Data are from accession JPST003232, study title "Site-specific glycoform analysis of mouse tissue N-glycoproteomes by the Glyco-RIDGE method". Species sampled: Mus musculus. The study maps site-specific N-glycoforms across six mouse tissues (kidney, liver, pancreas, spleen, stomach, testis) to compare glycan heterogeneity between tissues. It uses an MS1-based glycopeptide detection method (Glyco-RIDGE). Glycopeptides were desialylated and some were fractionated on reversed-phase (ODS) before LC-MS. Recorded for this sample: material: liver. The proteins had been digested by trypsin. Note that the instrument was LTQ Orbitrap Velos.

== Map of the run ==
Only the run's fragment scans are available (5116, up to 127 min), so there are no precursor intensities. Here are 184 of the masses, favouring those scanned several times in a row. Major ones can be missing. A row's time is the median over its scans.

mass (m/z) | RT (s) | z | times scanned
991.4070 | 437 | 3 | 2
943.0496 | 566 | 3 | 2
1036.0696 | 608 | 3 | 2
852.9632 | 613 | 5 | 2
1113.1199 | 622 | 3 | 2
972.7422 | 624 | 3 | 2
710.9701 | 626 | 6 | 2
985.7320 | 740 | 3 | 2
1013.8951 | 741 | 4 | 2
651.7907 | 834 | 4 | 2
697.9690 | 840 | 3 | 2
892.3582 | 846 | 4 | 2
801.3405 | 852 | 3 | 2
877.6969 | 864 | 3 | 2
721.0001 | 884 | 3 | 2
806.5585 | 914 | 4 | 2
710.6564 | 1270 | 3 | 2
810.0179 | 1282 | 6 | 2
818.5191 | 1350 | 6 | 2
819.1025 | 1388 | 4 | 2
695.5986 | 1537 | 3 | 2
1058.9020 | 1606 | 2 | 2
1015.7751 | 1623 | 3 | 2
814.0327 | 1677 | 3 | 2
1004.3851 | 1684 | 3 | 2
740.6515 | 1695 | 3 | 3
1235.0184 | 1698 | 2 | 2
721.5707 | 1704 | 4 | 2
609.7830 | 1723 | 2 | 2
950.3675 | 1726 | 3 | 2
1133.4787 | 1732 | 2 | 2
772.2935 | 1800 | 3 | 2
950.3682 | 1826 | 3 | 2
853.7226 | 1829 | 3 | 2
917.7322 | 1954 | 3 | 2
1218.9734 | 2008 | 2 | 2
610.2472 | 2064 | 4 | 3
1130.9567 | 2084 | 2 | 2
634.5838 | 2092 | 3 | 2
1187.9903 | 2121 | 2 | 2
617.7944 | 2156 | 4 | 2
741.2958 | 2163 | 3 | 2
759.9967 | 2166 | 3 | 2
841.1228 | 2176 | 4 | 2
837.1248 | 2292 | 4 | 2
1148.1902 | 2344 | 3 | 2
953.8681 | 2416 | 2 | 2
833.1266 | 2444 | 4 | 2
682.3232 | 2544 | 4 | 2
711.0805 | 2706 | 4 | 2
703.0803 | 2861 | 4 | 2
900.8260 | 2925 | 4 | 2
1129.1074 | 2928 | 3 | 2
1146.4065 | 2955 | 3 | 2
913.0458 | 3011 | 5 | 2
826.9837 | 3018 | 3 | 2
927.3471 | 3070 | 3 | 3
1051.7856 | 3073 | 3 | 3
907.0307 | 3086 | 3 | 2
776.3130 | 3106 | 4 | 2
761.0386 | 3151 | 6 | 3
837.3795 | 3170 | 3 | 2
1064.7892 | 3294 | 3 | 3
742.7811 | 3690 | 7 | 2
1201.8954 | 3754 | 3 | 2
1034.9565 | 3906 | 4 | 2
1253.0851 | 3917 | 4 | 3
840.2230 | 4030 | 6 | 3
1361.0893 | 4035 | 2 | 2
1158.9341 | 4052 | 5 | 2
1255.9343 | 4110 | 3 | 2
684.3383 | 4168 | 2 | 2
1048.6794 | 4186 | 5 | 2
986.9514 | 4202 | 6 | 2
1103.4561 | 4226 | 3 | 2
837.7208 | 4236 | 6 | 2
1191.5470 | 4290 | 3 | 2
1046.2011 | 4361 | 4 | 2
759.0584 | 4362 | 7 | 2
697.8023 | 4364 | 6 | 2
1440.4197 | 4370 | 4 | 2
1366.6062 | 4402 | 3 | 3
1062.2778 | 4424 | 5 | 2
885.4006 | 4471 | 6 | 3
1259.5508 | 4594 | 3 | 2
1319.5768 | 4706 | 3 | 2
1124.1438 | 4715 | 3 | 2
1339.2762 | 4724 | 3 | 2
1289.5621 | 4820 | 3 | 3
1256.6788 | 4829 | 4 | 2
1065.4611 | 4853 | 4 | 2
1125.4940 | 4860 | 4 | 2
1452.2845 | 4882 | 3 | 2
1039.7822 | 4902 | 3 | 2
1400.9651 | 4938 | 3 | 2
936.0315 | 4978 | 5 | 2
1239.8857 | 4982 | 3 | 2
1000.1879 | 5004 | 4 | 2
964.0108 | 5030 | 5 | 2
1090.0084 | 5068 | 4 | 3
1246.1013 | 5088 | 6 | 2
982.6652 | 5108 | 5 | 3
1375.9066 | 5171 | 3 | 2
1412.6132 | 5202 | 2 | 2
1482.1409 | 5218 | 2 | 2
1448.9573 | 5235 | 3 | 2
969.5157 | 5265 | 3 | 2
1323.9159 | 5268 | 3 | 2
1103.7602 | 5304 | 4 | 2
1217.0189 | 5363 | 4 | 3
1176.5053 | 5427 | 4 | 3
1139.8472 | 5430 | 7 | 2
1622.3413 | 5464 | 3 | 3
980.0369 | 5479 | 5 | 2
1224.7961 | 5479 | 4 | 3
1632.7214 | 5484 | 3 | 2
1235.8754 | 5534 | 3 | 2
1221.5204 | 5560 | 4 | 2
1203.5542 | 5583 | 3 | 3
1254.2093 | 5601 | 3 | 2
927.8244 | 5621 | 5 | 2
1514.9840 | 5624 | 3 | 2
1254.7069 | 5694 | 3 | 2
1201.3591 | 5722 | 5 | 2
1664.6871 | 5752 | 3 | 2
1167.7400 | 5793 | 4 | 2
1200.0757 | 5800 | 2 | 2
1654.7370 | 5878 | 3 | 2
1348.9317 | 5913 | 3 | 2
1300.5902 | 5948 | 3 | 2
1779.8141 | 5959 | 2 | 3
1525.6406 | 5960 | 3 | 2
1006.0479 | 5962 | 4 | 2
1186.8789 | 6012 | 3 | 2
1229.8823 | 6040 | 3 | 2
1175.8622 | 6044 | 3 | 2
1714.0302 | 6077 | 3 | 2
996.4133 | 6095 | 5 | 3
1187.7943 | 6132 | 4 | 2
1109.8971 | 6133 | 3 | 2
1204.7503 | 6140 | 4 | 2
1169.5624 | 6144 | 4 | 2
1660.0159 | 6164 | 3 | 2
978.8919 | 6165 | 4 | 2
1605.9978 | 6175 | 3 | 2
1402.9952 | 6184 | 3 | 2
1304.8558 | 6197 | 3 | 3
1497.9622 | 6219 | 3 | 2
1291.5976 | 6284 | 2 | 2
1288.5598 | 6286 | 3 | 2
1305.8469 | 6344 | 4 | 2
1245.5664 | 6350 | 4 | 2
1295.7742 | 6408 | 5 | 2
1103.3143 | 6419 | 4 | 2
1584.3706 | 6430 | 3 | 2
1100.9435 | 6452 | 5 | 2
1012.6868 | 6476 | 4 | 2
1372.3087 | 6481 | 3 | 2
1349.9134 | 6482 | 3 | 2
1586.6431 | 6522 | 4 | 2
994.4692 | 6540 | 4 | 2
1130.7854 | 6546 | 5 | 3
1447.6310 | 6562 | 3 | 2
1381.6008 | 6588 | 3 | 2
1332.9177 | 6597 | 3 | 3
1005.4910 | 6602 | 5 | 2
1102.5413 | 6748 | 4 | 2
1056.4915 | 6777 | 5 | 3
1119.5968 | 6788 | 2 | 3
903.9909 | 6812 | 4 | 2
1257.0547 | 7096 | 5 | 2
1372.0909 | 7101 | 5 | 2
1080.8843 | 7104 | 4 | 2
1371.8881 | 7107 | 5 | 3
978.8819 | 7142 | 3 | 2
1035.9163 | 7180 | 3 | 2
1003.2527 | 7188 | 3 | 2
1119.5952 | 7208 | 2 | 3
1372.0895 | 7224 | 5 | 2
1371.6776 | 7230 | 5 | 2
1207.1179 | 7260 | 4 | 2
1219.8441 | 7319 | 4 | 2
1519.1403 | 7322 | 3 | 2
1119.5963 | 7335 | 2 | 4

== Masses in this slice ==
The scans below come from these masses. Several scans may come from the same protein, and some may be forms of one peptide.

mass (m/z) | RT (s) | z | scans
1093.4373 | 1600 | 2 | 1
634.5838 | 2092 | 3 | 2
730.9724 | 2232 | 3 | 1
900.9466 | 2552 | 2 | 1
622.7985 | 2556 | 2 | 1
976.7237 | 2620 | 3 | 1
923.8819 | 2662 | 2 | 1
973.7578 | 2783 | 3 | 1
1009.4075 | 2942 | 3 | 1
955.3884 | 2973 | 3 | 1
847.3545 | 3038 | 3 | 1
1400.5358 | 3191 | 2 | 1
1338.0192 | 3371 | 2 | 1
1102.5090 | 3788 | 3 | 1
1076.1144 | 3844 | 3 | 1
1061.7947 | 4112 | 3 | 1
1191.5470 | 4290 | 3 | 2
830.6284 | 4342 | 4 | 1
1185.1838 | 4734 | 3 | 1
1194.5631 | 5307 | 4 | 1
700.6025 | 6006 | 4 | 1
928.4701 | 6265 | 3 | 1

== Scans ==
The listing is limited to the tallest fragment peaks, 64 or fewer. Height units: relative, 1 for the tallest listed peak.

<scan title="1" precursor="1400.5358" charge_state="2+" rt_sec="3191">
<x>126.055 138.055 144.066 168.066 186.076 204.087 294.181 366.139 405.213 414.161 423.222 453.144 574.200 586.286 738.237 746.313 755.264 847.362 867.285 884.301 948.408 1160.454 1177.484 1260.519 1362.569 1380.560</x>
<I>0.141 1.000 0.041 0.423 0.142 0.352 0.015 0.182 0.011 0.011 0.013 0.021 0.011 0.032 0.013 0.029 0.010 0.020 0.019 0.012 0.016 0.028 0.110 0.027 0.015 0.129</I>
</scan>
Marked peaks:
- y2, 294.181
- y3, 423.222
- y4, 586.286
- y5, 746.313
- y6, 847.362
- y7, 948.408
- b6, 755.264
- b7, 884.301
- y3-H2O, 405.213
- b4-H2O, 414.161
- b6-NH3, 738.237
- b7-NH3, 867.285
- oxonium HexNAc fragment, 138.055
- oxonium HexNAc fragment, 144.066
- oxonium HexNAc-2H2O, 168.066
- oxonium HexNAc-H2O, 186.076
- oxonium HexNAc, 204.087
- oxonium HexHexNAc, 366.139
- Y0, 1177.484
- Y1, 1380.560
- internal C[+57.0215]YE, 453.144
Interpretation: DN[+1622.5816]TTC[+57.0215]YEFK (fairly high)
Source protein: Prolow-density lipoprotein receptor-related protein 1 (Lrp1, Q91ZX7)

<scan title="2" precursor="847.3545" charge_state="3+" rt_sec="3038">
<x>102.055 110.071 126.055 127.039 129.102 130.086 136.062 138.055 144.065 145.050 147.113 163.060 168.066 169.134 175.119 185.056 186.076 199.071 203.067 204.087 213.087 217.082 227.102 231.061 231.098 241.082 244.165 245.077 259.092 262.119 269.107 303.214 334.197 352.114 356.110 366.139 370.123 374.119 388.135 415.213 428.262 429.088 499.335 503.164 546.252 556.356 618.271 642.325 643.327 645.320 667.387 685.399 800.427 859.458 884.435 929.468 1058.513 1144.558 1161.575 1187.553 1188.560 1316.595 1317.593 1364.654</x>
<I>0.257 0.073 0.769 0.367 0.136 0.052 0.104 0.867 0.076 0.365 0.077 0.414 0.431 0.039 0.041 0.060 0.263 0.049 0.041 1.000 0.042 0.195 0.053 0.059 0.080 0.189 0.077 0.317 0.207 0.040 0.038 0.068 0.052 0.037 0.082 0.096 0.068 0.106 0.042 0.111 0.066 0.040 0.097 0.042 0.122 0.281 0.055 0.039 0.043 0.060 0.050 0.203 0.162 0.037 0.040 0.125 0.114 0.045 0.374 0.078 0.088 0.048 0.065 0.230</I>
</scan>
Marked peaks:
- y1, 147.113
- y3, 415.213
- y4, 546.252
- y5, 645.320
- y7, 859.458
- b8, 884.435
- y1-H2O, 129.102
- y1-NH3, 130.086
- b2-NH3, 185.056
- oxonium HexNAc fragment, 138.055
- oxonium HexNAc fragment, 144.065
- oxonium HexNAc-2H2O, 168.066
- oxonium HexNAc-H2O, 186.076
- oxonium HexNAc, 204.087
- oxonium HexHexNAc, 366.139
- Y0, 1161.575
- Y1, 1364.654
- immonium H, 110.071
Interpretation: N[+1378.4757]STTLVMHMK (fairly high)
Source protein: Prolow-density lipoprotein receptor-related protein 1 (Lrp1, Q91ZX7)

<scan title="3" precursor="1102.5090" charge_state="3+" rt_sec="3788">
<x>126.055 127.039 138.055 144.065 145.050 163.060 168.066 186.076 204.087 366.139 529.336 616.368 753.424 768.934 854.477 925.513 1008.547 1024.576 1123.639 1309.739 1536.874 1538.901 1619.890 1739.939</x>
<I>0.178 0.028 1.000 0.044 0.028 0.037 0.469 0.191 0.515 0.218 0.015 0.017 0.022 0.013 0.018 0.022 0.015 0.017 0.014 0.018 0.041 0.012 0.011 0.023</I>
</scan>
Marked peaks:
- y5, 529.336
- y6, 616.368
- y7, 753.424
- y8, 854.477
- y9, 925.513
- y10, 1024.576
- y11, 1123.639
- y13, 1309.739
- b10, 1008.547
- oxonium HexNAc fragment, 138.055
- oxonium HexNAc fragment, 144.065
- oxonium HexNAc-2H2O, 168.066
- oxonium HexNAc-H2O, 186.076
- oxonium HexNAc, 204.087
- oxonium HexHexNAc, 366.139
- Y0++, 768.934
- Y0, 1536.874
- Y1, 1739.939
Interpretation: NISVVVATHSPTLAK plus an N-glycan near 1769 Da; its composition is open (fairly high)
Source protein: 5'-3' exonuclease PLD4 (Pld4, Q8BG07)

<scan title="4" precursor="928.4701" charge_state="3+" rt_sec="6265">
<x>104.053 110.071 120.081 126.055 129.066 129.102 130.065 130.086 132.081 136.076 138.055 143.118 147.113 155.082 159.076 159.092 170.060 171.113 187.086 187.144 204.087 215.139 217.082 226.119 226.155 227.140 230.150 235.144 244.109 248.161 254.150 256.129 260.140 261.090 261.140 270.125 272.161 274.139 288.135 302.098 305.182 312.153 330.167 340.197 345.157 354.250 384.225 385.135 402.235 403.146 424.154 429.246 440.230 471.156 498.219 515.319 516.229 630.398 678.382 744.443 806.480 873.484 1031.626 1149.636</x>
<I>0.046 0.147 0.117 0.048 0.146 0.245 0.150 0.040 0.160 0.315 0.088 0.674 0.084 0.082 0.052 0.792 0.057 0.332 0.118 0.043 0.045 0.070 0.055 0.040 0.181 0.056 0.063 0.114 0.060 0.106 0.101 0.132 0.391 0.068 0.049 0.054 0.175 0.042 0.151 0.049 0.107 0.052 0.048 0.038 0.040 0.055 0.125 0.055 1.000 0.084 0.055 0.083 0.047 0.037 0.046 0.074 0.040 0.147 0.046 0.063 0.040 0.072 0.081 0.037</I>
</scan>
Marked peaks:
- y1, 147.113
- y2, 248.161
- y3, 305.182
- y4, 402.235
- y5, 515.319
- y6, 678.382
- y7, 806.480
- y9, 1031.626
- b2, 171.113
- b3, 272.161
- y1-H2O, 129.102
- y1-NH3, 130.086
- y2-H2O, 230.150
- y4-H2O, 384.225
- b3-H2O, 254.150
- b4-H2O, 440.230
- a2, 143.118
- internal PG, 155.082
- internal GT, 159.076
- internal IT-CO, 187.144
- internal IT, 215.139
- internal DT, 217.082
- internal PK, 226.155
- internal WG, 244.109
- internal PGT, 256.129
- internal TW-CO, 260.140
- internal ME, 261.090
- internal TW-H2O, 270.125
- internal TW, 288.135
- internal GED, 302.098
- internal DTL-H2O, 312.153
- internal DTL, 330.167
- internal NPK, 340.197
- internal TWG, 345.157
- internal PKK, 354.250
- internal GEDT, 403.146
- internal MEY, 424.154
- internal PKKYI, 630.398
- immonium M, 104.053
- immonium Y, 136.076
- immonium W, 159.092
Interpretation: GITWGEDTLMEYLENPKKYIPGTK (fairly high)
Source protein: Cytochrome c, somatic (Cycs, P62897)

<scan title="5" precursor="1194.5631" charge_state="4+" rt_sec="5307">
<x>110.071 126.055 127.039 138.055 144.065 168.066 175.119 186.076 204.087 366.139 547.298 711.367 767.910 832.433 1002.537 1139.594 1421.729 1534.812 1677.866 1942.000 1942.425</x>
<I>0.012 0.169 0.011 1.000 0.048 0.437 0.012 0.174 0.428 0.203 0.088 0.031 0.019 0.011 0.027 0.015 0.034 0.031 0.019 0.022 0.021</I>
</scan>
Marked peaks: -
Interpretation: unassigned

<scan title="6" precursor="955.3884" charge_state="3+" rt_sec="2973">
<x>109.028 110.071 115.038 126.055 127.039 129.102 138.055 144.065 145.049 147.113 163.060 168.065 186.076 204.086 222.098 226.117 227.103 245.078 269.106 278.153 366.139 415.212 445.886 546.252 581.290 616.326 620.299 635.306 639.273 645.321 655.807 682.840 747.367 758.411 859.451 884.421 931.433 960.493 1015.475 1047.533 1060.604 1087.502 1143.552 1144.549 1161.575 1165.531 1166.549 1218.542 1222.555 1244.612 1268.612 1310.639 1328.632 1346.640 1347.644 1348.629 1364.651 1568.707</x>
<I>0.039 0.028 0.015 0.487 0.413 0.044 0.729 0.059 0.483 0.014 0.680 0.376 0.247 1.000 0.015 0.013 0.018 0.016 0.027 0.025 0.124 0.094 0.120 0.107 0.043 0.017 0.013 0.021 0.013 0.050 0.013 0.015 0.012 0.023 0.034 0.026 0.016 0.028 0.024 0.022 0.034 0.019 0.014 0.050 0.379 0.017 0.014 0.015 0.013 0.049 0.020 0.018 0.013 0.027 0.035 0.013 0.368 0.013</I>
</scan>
Marked peaks:
- y1, 147.113
- y2, 278.153
- y3, 415.212
- y4, 546.252
- y5, 645.321
- y6, 758.411
- y7, 859.451
- y8, 960.493
- y9, 1047.533
- b6, 616.326
- b7, 747.367
- b8, 884.421
- b9, 1015.475
- y1-H2O, 129.102
- oxonium HexNAc fragment, 138.055
- oxonium HexNAc fragment, 144.065
- oxonium HexNAc-2H2O, 168.065
- oxonium HexNAc-H2O, 186.076
- oxonium HexNAc, 204.086
- oxonium HexHexNAc, 366.139
- Y0++, 581.290
- Y0, 1161.575
- Y1, 1364.651
- internal MH, 269.106
- immonium H, 110.071
Interpretation: N[+1702.5813]STTLVMHMK (fairly high)
Source protein: Prolow-density lipoprotein receptor-related protein 1 (Lrp1, Q91ZX7)

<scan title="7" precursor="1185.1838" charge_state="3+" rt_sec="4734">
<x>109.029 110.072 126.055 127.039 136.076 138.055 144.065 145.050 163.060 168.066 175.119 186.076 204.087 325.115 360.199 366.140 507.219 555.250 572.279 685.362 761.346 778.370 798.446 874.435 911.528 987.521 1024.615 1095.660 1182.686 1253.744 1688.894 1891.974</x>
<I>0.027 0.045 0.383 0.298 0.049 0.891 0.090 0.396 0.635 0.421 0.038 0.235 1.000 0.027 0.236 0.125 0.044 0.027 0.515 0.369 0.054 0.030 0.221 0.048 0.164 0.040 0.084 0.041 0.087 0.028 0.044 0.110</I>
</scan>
Marked peaks:
- y1, 175.119
- y3, 360.199
- y5, 572.279
- y6, 685.362
- y7, 798.446
- y8, 911.528
- y9, 1024.615
- y10, 1095.660
- y11, 1182.686
- b5, 507.219
- b8, 778.370
- y5-NH3, 555.250
- b8-NH3, 761.346
- b9-NH3, 874.435
- b10-NH3, 987.521
- oxonium HexNAc fragment, 138.055
- oxonium HexNAc fragment, 144.065
- oxonium HexNAc-2H2O, 168.066
- oxonium HexNAc-H2O, 186.076
- oxonium HexNAc, 204.087
- oxonium HexHexNAc, 366.140
- Y0, 1688.894
- Y1, 1891.974
- immonium Y, 136.076
Interpretation: YTGN[+1864.6342]ASALLILPDQGR (fairly high)
Source protein: Serine protease inhibitor A3K (Serpina3k, P07759)

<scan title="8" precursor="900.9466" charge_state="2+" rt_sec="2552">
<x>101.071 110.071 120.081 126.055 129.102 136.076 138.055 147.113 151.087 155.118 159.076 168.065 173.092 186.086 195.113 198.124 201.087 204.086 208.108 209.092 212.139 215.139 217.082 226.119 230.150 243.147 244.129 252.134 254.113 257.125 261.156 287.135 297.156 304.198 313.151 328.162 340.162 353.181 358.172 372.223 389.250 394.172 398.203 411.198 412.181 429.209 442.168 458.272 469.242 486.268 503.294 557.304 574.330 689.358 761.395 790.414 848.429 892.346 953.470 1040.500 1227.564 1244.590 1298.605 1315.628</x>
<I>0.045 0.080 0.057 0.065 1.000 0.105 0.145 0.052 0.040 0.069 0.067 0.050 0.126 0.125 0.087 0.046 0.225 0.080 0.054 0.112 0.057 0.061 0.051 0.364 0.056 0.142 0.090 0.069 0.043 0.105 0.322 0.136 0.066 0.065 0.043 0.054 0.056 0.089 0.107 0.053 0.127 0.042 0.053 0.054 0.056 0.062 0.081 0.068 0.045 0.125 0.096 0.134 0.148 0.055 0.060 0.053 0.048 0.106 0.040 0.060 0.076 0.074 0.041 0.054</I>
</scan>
Marked peaks:
- y1, 147.113
- y2, 261.156
- y3, 389.250
- y4, 503.294
- y5, 574.330
- y6, 689.358
- y8, 953.470
- y9, 1040.500
- y11, 1244.590
- y12, 1315.628
- b2, 230.150
- b5, 486.268
- b6, 557.304
- b8, 761.395
- b9, 848.429
- b12, 1227.564
- b13, 1298.605
- y1-H2O, 129.102
- y2-H2O, 243.147
- y2-NH3, 244.129
- y3-NH3, 372.223
- b2-H2O, 212.139
- b4-NH3, 398.203
- b5-NH3, 469.242
- a5, 458.272
- internal GQA, 257.125
- internal TGQ, 287.135
- internal GQAA, 328.162
- internal TGQA, 358.172
- internal DANK, 429.209
- immonium Q, 101.071
- immonium F, 120.081
- immonium Y, 136.076
Interpretation: KTGQAAGFSYTDANKNK (high)
Source protein: Cytochrome c, somatic (Cycs, P62897)

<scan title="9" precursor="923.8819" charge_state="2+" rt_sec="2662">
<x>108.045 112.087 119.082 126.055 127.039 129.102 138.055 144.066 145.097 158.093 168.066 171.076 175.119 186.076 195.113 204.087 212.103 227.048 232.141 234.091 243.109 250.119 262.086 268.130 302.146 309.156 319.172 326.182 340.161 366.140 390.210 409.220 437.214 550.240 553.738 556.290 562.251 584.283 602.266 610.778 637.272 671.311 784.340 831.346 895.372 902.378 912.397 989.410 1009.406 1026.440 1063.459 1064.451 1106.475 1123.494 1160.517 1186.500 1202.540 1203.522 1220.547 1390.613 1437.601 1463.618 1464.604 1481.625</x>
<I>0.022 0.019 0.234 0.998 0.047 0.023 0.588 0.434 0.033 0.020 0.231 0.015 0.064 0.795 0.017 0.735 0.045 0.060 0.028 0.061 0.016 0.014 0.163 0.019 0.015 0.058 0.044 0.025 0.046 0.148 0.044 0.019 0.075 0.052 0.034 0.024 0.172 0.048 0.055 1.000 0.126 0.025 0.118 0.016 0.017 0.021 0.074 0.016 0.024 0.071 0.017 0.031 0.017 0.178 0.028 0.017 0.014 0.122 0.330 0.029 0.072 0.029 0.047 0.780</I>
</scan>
Marked peaks:
- y1, 175.119
- y2, 232.141
- y3, 319.172
- y4, 390.210
- y5, 550.240
- y6, 637.272
- y7, 784.340
- y8, 912.397
- y9, 1026.440
- y10, 1123.494
- y10++, 562.251
- y11, 1220.547
- y11++, 610.778
- b2, 262.086
- y1-NH3, 158.093
- y3-NH3, 302.146
- y8-NH3, 895.372
- y9-NH3, 1009.406
- y10-NH3, 1106.475
- y10-NH3++, 553.738
- y11-H2O, 1202.540
- y11-NH3, 1203.522
- y11-NH3++, 602.266
- a2, 234.091
- oxonium HexNAc fragment, 138.055
- oxonium HexNAc fragment, 144.066
- oxonium HexNAc-2H2O, 168.066
- oxonium HexNAc-H2O, 186.076
- oxonium HexNAc, 204.087
- oxonium HexHexNAc, 366.140
- Y0, 1481.625
- internal PP, 195.113
- internal PN, 212.103
- internal NQ, 243.109
- internal PPN, 309.156
- internal PNQ, 340.161
- internal PPNQ, 437.214
- internal PPNQF, 584.283
- internal PPNQFS, 671.311
- immonium R-NH3, 112.087
Interpretation: TC[+57.0215]PPNQFSC[+57.0215]ASGR and O-linked sugar of composition HexNAc1Hex1 (+365.132 Da), position not fixed by the fragments (fairly high)
Source protein: Prolow-density lipoprotein receptor-related protein 1 (Lrp1, Q91ZX7)

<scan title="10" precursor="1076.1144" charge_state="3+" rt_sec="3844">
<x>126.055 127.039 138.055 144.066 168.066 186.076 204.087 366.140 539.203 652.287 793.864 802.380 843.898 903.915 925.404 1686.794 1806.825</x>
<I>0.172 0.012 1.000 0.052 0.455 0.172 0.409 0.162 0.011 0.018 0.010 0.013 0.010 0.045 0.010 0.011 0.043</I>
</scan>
Marked peaks:
- b5, 539.203
- b6, 652.287
- b8, 925.404
- oxonium HexNAc fragment, 138.055
- oxonium HexNAc fragment, 144.066
- oxonium HexNAc-2H2O, 168.066
- oxonium HexNAc-H2O, 186.076
- oxonium HexNAc, 204.087
- oxonium HexHexNAc, 366.140
- Y0++, 802.380
- Y1++, 903.915
- Y1, 1806.825
Interpretation: GPC[+57.0215]SHLC[+57.0215]LINYN[+1622.5816]R (fairly high)
Source protein: Prolow-density lipoprotein receptor-related protein 1 (Lrp1, Q91ZX7)

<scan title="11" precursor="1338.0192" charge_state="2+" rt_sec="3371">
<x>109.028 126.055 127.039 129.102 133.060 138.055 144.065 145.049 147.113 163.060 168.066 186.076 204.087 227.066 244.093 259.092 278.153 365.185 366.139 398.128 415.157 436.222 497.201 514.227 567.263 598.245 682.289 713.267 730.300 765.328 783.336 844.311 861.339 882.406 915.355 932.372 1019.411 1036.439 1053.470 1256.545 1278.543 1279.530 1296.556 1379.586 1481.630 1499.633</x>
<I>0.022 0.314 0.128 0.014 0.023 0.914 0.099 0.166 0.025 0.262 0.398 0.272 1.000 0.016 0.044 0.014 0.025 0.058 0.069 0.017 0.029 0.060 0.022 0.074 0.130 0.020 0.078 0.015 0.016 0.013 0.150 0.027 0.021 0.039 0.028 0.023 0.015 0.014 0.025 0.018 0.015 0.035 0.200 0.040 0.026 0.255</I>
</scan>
Marked peaks:
- y1, 147.113
- y2, 278.153
- y3, 365.185
- y4, 436.222
- y5, 567.263
- y6, 682.289
- y7, 783.336
- y8, 882.406
- y10, 1053.470
- b2, 244.093
- b4, 415.157
- b5, 514.227
- b7, 730.300
- b8, 861.339
- b9, 932.372
- b10, 1019.411
- y1-H2O, 129.102
- y7-H2O, 765.328
- y10-NH3, 1036.439
- b2-NH3, 227.066
- b4-NH3, 398.128
- b5-NH3, 497.201
- b6-NH3, 598.245
- b7-NH3, 713.267
- b8-NH3, 844.311
- b9-NH3, 915.355
- oxonium HexNAc fragment, 138.055
- oxonium HexNAc fragment, 144.065
- oxonium HexNAc-2H2O, 168.066
- oxonium HexNAc-H2O, 186.076
- oxonium HexNAc, 204.087
- oxonium HexHexNAc, 366.139
- Y0, 1296.556
- Y1, 1499.633
Interpretation: DQGN[+1378.4757]VTDMASMK (fairly high)
Source protein: Phospholipase B-like 1 (Plbd1, Q8VCI0)

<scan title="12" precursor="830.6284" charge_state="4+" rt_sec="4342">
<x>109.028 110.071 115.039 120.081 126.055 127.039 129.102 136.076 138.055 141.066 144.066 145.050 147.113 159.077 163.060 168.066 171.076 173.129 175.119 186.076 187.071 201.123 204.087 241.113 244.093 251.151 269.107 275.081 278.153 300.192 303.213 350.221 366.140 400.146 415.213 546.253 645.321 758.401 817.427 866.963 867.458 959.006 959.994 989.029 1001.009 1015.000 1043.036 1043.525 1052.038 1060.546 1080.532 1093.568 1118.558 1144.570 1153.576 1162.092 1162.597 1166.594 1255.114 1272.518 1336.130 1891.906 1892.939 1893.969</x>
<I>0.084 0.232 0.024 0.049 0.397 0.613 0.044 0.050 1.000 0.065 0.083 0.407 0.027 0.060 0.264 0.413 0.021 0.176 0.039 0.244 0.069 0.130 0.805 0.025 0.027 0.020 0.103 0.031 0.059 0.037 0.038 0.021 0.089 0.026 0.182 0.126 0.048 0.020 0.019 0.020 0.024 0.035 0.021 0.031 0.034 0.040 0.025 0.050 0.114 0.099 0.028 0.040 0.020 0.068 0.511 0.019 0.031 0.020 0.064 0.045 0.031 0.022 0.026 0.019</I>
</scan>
Marked peaks:
- y1, 147.113
- y2, 278.153
- y3, 415.213
- y4, 546.253
- y5, 645.321
- y6, 758.401
- y18++, 959.006
- b2, 187.071
- b3, 244.093
- y1-H2O, 129.102
- a2, 159.077
- oxonium HexNAc fragment, 138.055
- oxonium HexNAc fragment, 144.066
- oxonium HexNAc-2H2O, 168.066
- oxonium HexNAc-H2O, 186.076
- oxonium HexNAc, 204.087
- oxonium HexHexNAc, 366.140
- Y0++, 1052.038
- Y1++, 1153.576
- Y2++, 1255.114
- internal MH-CO, 241.113
- internal MH, 269.107
- internal MHM, 400.146
- immonium H, 110.071
Interpretation: ADGSGSVVLRN[+1216.4229]STTLVMHMK (fairly high)
Source protein: Prolow-density lipoprotein receptor-related protein 1 (Lrp1, Q91ZX7)

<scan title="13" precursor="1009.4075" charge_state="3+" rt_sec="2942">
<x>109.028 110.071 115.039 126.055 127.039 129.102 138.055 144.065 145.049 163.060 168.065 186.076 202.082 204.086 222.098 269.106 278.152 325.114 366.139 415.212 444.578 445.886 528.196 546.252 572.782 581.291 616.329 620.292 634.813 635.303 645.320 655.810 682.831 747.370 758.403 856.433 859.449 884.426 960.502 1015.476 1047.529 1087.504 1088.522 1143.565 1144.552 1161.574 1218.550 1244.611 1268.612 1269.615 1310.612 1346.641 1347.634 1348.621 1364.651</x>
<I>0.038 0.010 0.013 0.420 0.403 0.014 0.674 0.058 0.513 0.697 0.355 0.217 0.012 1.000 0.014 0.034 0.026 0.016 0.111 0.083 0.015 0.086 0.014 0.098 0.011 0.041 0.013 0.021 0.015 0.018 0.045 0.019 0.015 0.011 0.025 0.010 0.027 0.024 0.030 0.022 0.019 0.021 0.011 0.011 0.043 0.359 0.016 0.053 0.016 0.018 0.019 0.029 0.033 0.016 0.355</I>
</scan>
Marked peaks:
- y2, 278.152
- y3, 415.212
- y4, 546.252
- y5, 645.320
- y6, 758.403
- y7, 859.449
- y8, 960.502
- y9, 1047.529
- b2, 202.082
- b6, 616.329
- b7, 747.370
- b8, 884.426
- b9, 1015.476
- y1-H2O, 129.102
- a8, 856.433
- oxonium HexNAc fragment, 138.055
- oxonium HexNAc fragment, 144.065
- oxonium HexNAc-2H2O, 168.065
- oxonium HexNAc-H2O, 186.076
- oxonium HexNAc, 204.086
- oxonium HexHexNAc, 366.139
- oxonium Hex2HexNAc, 528.196
- Y0++, 581.291
- Y1++, 682.831
- Y0, 1161.574
- Y1, 1364.651
- internal MH, 269.106
- immonium H, 110.071
Interpretation: N[+1864.6342]STTLVMHMK (fairly high)
Source protein: Prolow-density lipoprotein receptor-related protein 1 (Lrp1, Q91ZX7)

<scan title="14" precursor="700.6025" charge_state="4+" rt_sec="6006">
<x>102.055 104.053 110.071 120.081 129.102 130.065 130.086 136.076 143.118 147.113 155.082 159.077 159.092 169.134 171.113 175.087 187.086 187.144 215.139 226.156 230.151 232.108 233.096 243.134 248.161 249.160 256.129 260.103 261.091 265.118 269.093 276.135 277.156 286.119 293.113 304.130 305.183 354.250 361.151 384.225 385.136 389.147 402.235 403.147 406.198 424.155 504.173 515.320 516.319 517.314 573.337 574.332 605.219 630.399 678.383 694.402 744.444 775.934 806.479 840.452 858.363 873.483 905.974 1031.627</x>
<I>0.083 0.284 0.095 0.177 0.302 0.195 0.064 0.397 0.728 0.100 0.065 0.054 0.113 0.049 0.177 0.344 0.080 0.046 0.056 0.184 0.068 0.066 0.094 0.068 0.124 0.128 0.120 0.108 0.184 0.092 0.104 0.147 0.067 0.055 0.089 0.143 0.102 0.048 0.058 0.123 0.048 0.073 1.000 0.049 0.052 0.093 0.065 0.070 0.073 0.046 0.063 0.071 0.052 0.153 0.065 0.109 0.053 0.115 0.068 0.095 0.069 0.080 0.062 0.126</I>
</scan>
Relative to scan 4, the neutral mass is about 15.99 Da heavier. Shared peaks include scan 4's y1, y2, y3, y4, y5, y6, y7 and y9.
Marked peaks:
- y1, 147.113
- y2, 248.161
- y3, 305.183
- y4, 402.235
- y5, 515.320
- y6, 678.383
- y7, 806.479
- y9, 1031.627
- y9++, 516.319
- y10++, 573.337
- y12++, 694.402
- y13++, 775.934
- y14++, 840.452
- y15++, 905.974
- b2, 171.113
- y1-H2O, 129.102
- y1-NH3, 130.086
- y2-H2O, 230.151
- y4-H2O, 384.225
- y5-H2O++, 249.160
- b8-H2O, 858.363
- a2, 143.118
- internal PG, 155.082
- internal GT, 159.077
- internal IT-CO, 187.144
- internal IT, 215.139
- internal PK, 226.156
- internal W[+15.9949]G-CO, 232.108
- internal ME-CO, 233.096
- internal LE, 243.134
- internal PGT, 256.129
- internal W[+15.9949]G, 260.103
- internal ME, 261.091
- internal EY-CO, 265.118
- internal TW[+15.9949]-CO, 276.135
- internal YL, 277.156
- internal TW[+15.9949]-H2O, 286.119
- internal EY, 293.113
- internal TW[+15.9949], 304.130
- internal PKK, 354.250
- internal TW[+15.9949]G, 361.151
- internal W[+15.9949]GE, 389.147
- internal GEDT, 403.147
- internal EYL, 406.198
- internal MEY, 424.155
- internal W[+15.9949]GED, 504.173
- internal PKKY, 517.314
- internal PKKYI, 630.399
- immonium E, 102.055
- immonium M, 104.053
- immonium Y, 136.076
- immonium W, 159.092
Interpretation: GITW[+15.9949]GEDTLMEYLENPKKYIPGTK (medium); else GITWGEDTLM[+15.9949]EYLENPKKYIPGTK (very low)
The doubt is over which residue is modified.
Source protein: Cytochrome c, somatic (Cycs, P62897)

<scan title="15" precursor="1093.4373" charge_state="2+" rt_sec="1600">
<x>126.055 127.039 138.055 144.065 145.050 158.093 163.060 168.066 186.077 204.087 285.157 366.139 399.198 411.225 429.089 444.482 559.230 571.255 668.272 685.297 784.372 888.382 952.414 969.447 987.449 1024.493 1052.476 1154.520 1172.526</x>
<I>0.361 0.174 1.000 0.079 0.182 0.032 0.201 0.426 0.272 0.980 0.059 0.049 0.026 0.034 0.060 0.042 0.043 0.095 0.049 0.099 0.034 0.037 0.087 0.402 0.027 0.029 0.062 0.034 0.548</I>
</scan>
Marked peaks:
- y3, 411.225
- y4, 571.255
- y5, 685.297
- y6, 784.372
- b3, 285.157
- b4, 399.198
- b5, 559.230
- y5-NH3, 668.272
- a2, 158.093
- oxonium HexNAc fragment, 138.055
- oxonium HexNAc fragment, 144.065
- oxonium HexNAc-2H2O, 168.066
- oxonium HexNAc-H2O, 186.077
- oxonium HexNAc, 204.087
- oxonium HexHexNAc, 366.139
- Y0, 969.447
- Y1, 1172.526
Interpretation: NAVN[+1216.4229]C[+57.0215]TYK (fairly high)
Source protein: Integrin beta-3 (Itgb3, O54890)

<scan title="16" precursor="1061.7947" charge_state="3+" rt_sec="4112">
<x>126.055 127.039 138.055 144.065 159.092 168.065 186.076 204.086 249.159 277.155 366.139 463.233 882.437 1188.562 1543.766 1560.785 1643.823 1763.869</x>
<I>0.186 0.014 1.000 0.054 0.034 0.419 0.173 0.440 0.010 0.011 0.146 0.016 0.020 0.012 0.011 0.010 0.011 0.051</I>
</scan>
Marked peaks: -
Interpretation: unidentified

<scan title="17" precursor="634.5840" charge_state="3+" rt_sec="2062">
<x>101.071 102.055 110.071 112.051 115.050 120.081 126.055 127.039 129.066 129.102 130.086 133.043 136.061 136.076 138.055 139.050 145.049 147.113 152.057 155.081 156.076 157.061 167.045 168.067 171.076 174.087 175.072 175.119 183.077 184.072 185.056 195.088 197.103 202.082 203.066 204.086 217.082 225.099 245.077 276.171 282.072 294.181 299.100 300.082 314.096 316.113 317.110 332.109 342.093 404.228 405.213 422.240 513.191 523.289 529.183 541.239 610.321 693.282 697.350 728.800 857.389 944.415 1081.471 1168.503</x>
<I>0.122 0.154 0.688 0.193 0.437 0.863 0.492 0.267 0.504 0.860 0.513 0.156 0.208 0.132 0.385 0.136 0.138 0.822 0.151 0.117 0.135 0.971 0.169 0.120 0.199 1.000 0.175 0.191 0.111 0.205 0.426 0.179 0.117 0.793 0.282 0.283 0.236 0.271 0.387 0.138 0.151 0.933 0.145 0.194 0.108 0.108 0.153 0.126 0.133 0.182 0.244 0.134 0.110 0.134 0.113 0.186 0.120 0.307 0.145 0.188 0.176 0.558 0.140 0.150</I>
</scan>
Marked peaks:
- y1, 147.113
- y2, 294.181
- y3, 422.240
- y4, 523.289
- y5, 610.321
- y6, 697.350
- y7, 857.389
- y8, 944.415
- y9, 1081.471
- y9++, 541.239
- y10, 1168.503
- y12++, 693.282
- y13++, 728.800
- b2, 202.082
- b3, 317.110
- y1-H2O, 129.102
- y1-NH3, 130.086
- y2-H2O, 276.171
- y3-H2O, 404.228
- y3-NH3, 405.213
- b2-H2O, 184.072
- b2-NH3, 185.056
- b3-H2O, 299.100
- b3-NH3, 300.082
- a2, 174.087
- internal AG, 129.066
- internal SS-H2O, 157.061
- internal SS, 175.072
- internal SH-CO, 197.103
- internal SD, 203.066
- internal DE-CO, 217.082
- internal SH, 225.099
- internal DE, 245.077
- internal SDE-H2O, 314.096
- internal DEA, 316.113
- internal SDE, 332.109
- immonium Q, 101.071
- immonium E, 102.055
- immonium H, 110.071
- immonium F, 120.081
- immonium C(cam), 133.043
Interpretation: NSDEAGC[+57.0215]SHSC[+57.0215]SSTQFK (high)
Source protein: Prolow-density lipoprotein receptor-related protein 1 (Lrp1, Q91ZX7)

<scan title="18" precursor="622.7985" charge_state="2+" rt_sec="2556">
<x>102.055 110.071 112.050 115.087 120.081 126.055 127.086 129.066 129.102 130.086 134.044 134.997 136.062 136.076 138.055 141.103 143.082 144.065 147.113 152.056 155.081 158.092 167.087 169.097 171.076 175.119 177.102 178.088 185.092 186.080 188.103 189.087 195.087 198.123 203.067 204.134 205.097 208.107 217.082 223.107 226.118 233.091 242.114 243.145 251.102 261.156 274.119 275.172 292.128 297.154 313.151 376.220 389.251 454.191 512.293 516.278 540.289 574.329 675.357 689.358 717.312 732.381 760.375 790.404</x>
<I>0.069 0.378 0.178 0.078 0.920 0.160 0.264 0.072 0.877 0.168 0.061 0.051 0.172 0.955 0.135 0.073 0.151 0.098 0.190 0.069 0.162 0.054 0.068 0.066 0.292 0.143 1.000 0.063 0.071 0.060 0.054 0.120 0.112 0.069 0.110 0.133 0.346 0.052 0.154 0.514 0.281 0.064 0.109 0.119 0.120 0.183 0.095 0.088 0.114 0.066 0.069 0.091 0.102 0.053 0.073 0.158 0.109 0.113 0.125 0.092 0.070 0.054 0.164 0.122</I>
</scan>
Compared with scan 8, this peptide measures about 556.30 Da lighter. Shared peaks include scan 8's y1, y2, y3, y5 and y6. Shifted by that mass: scan 8's b8 to 205.097 (b2 here), b9 to 292.128 (b3 here).
Marked peaks:
- y1, 147.113
- y2, 261.156
- y3, 389.251
- y5, 574.329
- y6, 689.358
- y7, 790.404
- b2, 205.097
- b3, 292.128
- y1-H2O, 129.102
- y1-NH3, 130.086
- y2-H2O, 243.145
- b3-H2O, 274.119
- a2, 177.102
- immonium F, 120.081
- immonium Y, 136.076
Interpretation: GFSYTDANKNK (high)
Source protein: Cytochrome c, somatic (Cycs, P62897) (or a close relative)

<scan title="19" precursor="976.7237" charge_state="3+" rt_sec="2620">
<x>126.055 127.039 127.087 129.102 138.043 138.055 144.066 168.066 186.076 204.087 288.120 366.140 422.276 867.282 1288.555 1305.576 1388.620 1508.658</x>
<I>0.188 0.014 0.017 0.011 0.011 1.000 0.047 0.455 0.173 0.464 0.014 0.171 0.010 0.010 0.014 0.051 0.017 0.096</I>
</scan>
Marked peaks: -
Interpretation: unidentified

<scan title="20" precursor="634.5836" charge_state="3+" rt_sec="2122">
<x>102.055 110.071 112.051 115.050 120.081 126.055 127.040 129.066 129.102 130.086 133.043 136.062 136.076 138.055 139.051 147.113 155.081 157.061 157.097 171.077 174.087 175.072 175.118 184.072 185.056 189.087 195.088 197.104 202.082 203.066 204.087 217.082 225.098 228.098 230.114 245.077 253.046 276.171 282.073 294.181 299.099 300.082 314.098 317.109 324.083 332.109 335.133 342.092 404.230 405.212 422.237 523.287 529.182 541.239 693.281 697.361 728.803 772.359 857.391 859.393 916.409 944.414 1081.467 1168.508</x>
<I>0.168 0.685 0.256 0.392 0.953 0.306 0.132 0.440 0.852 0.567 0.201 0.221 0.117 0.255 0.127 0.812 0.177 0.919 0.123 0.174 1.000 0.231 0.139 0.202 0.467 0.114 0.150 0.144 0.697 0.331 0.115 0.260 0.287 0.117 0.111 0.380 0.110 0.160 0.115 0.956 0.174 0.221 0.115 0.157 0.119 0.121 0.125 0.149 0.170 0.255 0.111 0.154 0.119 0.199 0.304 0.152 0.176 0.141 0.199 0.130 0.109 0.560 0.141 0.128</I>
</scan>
Same precursor as scan 17. Recurring here: scan 17's y6, y7, y8, y9, y9++, y10, y12++ and y13++.
Marked peaks:
- y1, 147.113
- y2, 294.181
- y3, 422.237
- y4, 523.287
- y6, 697.361
- y7, 857.391
- y8, 944.414
- y9, 1081.467
- y9++, 541.239
- y10, 1168.508
- y12++, 693.281
- y13++, 728.803
- b2, 202.082
- b3, 317.109
- y1-H2O, 129.102
- y1-NH3, 130.086
- y2-H2O, 276.171
- y3-H2O, 404.230
- y3-NH3, 405.212
- b2-H2O, 184.072
- b2-NH3, 185.056
- b3-H2O, 299.099
- b3-NH3, 300.082
- a2, 174.087
- internal AG, 129.066
- internal SS-H2O, 157.061
- internal ST-H2O, 171.077
- internal SS, 175.072
- internal ST, 189.087
- internal SH-CO, 197.104
- internal SD, 203.066
- internal DE-CO, 217.082
- internal SH, 225.098
- internal TQ, 230.114
- internal DE, 245.077
- internal SDE-H2O, 314.098
- internal SDE, 332.109
- immonium E, 102.055
- immonium H, 110.071
- immonium F, 120.081
- immonium C(cam), 133.043
Interpretation: NSDEAGC[+57.0215]SHSC[+57.0215]SSTQFK (high)
Source protein: Prolow-density lipoprotein receptor-related protein 1 (Lrp1, Q91ZX7)

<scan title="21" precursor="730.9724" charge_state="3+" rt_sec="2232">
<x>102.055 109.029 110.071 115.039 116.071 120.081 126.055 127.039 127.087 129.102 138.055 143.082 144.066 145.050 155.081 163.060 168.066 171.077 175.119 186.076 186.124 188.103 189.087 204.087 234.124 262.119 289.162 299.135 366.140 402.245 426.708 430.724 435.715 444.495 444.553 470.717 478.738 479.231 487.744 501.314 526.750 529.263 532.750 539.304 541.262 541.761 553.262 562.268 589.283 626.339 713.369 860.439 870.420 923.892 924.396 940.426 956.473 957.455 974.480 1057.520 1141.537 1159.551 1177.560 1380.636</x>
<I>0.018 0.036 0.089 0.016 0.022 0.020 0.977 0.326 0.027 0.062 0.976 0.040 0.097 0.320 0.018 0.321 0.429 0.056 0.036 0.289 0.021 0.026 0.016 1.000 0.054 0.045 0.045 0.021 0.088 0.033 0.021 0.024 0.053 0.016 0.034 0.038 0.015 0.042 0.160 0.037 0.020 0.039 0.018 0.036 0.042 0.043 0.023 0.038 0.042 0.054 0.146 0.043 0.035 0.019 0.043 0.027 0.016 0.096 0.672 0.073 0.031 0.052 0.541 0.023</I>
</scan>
Marked peaks:
- y1, 175.119
- y2, 289.162
- y3, 402.245
- y4, 539.304
- y5, 626.339
- y6, 713.369
- y7, 860.439
- y7++, 430.724
- b2, 262.119
- a2, 234.124
- oxonium HexNAc fragment, 138.055
- oxonium HexNAc fragment, 144.066
- oxonium HexNAc-2H2O, 168.066
- oxonium HexNAc-H2O, 186.076
- oxonium HexNAc, 204.087
- oxonium HexHexNAc, 366.140
- Y0++, 487.744
- Y1++, 589.283
- Y0, 974.480
- Y1, 1177.560
- Y2, 1380.636
- immonium H, 110.071
- immonium F, 120.081
Interpretation: N[+1216.4229]FSSHINR (fairly high)
Source protein: 5'-3' exonuclease PLD4 (Pld4, Q8BG07)

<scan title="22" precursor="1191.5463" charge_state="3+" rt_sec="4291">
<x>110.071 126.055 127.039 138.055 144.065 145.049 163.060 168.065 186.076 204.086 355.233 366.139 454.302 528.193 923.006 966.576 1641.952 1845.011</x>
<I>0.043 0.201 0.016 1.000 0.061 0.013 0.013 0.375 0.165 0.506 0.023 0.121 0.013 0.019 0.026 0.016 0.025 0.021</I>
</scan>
Marked peaks:
- b3, 355.233
- b4, 454.302
- b8, 966.576
- oxonium HexNAc fragment, 138.055
- oxonium HexNAc fragment, 144.065
- oxonium HexNAc-2H2O, 168.065
- oxonium HexNAc-H2O, 186.076
- oxonium HexNAc, 204.086
- oxonium HexHexNAc, 366.139
- oxonium Hex2HexNAc, 528.193
- Y1++, 923.006
- Y0, 1641.952
- Y1, 1845.011
- immonium H, 110.071
Interpretation: LLQVVYLHSNNITK carrying about 1931 Da of N-glycan of unsettled composition (fairly high)
Source protein: Biglycan (Bgn, P28653)

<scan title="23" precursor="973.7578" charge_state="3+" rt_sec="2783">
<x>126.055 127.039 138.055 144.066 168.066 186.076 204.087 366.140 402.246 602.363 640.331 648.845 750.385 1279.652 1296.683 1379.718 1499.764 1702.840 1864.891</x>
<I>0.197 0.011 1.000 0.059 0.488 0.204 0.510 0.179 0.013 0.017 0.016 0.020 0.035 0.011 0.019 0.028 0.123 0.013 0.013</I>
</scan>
Marked peaks:
- y3, 402.246
- y5, 602.363
- oxonium HexNAc fragment, 138.055
- oxonium HexNAc fragment, 144.066
- oxonium HexNAc-2H2O, 168.066
- oxonium HexNAc-H2O, 186.076
- oxonium HexNAc, 204.087
- oxonium HexHexNAc, 366.140
- Y0++, 648.845
- Y1++, 750.385
- Y0, 1296.683
- Y1, 1499.764
- Y2, 1702.840
- Y3, 1864.891
Interpretation: WTGHN[+1622.5816]VTVVQR (fairly high)
Source protein: Prolow-density lipoprotein receptor-related protein 1 (Lrp1, Q91ZX7)

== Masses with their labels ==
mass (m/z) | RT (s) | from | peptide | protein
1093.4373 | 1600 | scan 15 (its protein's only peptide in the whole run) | NAVN[+1216.4229]C[+57.0215]TYK | Itgb3 (rests on one peptide)
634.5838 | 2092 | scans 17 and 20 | NSDEAGC[+57.0215]SHSC[+57.0215]SSTQFK | Lrp1
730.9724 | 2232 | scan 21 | N[+1216.4229]FSSHINR | Pld4
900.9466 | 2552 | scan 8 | KTGQAAGFSYTDANKNK | Cycs
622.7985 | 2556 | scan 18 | GFSYTDANKNK | Cycs (or a close relative)
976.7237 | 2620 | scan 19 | unassigned | -
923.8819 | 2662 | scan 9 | TC[+57.0215]PPNQFSC[+57.0215]ASGR with O-linked sugar of composition HexNAc1Hex1 (+365.132 Da); the site is not settled | Lrp1
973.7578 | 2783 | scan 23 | WTGHN[+1622.5816]VTVVQR | Lrp1
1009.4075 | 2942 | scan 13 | N[+1864.6342]STTLVMHMK | Lrp1
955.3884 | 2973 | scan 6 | N[+1702.5813]STTLVMHMK | Lrp1
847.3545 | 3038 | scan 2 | N[+1378.4757]STTLVMHMK | Lrp1
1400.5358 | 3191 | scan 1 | DN[+1622.5816]TTC[+57.0215]YEFK | Lrp1
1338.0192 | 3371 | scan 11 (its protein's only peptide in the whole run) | DQGN[+1378.4757]VTDMASMK | Plbd1 (rests on one peptide)
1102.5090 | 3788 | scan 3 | NISVVVATHSPTLAK carrying about 1769 Da of N-glycan of unsettled composition | Pld4
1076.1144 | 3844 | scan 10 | GPC[+57.0215]SHLC[+57.0215]LINYN[+1622.5816]R | Lrp1
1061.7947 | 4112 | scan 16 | unassigned | -
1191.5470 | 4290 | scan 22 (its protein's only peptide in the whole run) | LLQVVYLHSNNITK carrying about 1931 Da of N-glycan of unsettled composition | Bgn (rests on one peptide)
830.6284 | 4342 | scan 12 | ADGSGSVVLRN[+1216.4229]STTLVMHMK | Lrp1
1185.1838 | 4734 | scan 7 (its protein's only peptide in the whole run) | YTGN[+1864.6342]ASALLILPDQGR | Serpina3k (rests on one peptide)
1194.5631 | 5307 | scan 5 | unassigned | -
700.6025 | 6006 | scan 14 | GITW[+15.9949]GEDTLMEYLENPKKYIPGTK (site uncertain) | Cycs
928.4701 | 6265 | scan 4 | GITWGEDTLMEYLENPKKYIPGTK | Cycs

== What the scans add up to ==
- Scans 1, 2, 6, 9, 10, 12, 13, 17, 20 and 23: 7 peptides of Prolow-density lipoprotein receptor-related protein 1 (Lrp1, Q91ZX7). These scans cover residues 936-948, 1006-1022, 1508-1518, 1548-1560, 1575-1583 and 1816-1835 of its 4545 residues.
- Scans 3 and 21: 2 peptides of 5'-3' exonuclease PLD4 (Pld4, Q8BG07). These scans cover residues 169-183 and 279-286 of its 503 residues.
- Scans 4, 8, 14 and 18: 3 peptides of Cytochrome c, somatic (Cycs, P62897). These scans cover residues 40-80 of its 105 residues. 1 of the peptides could also come from a close relative.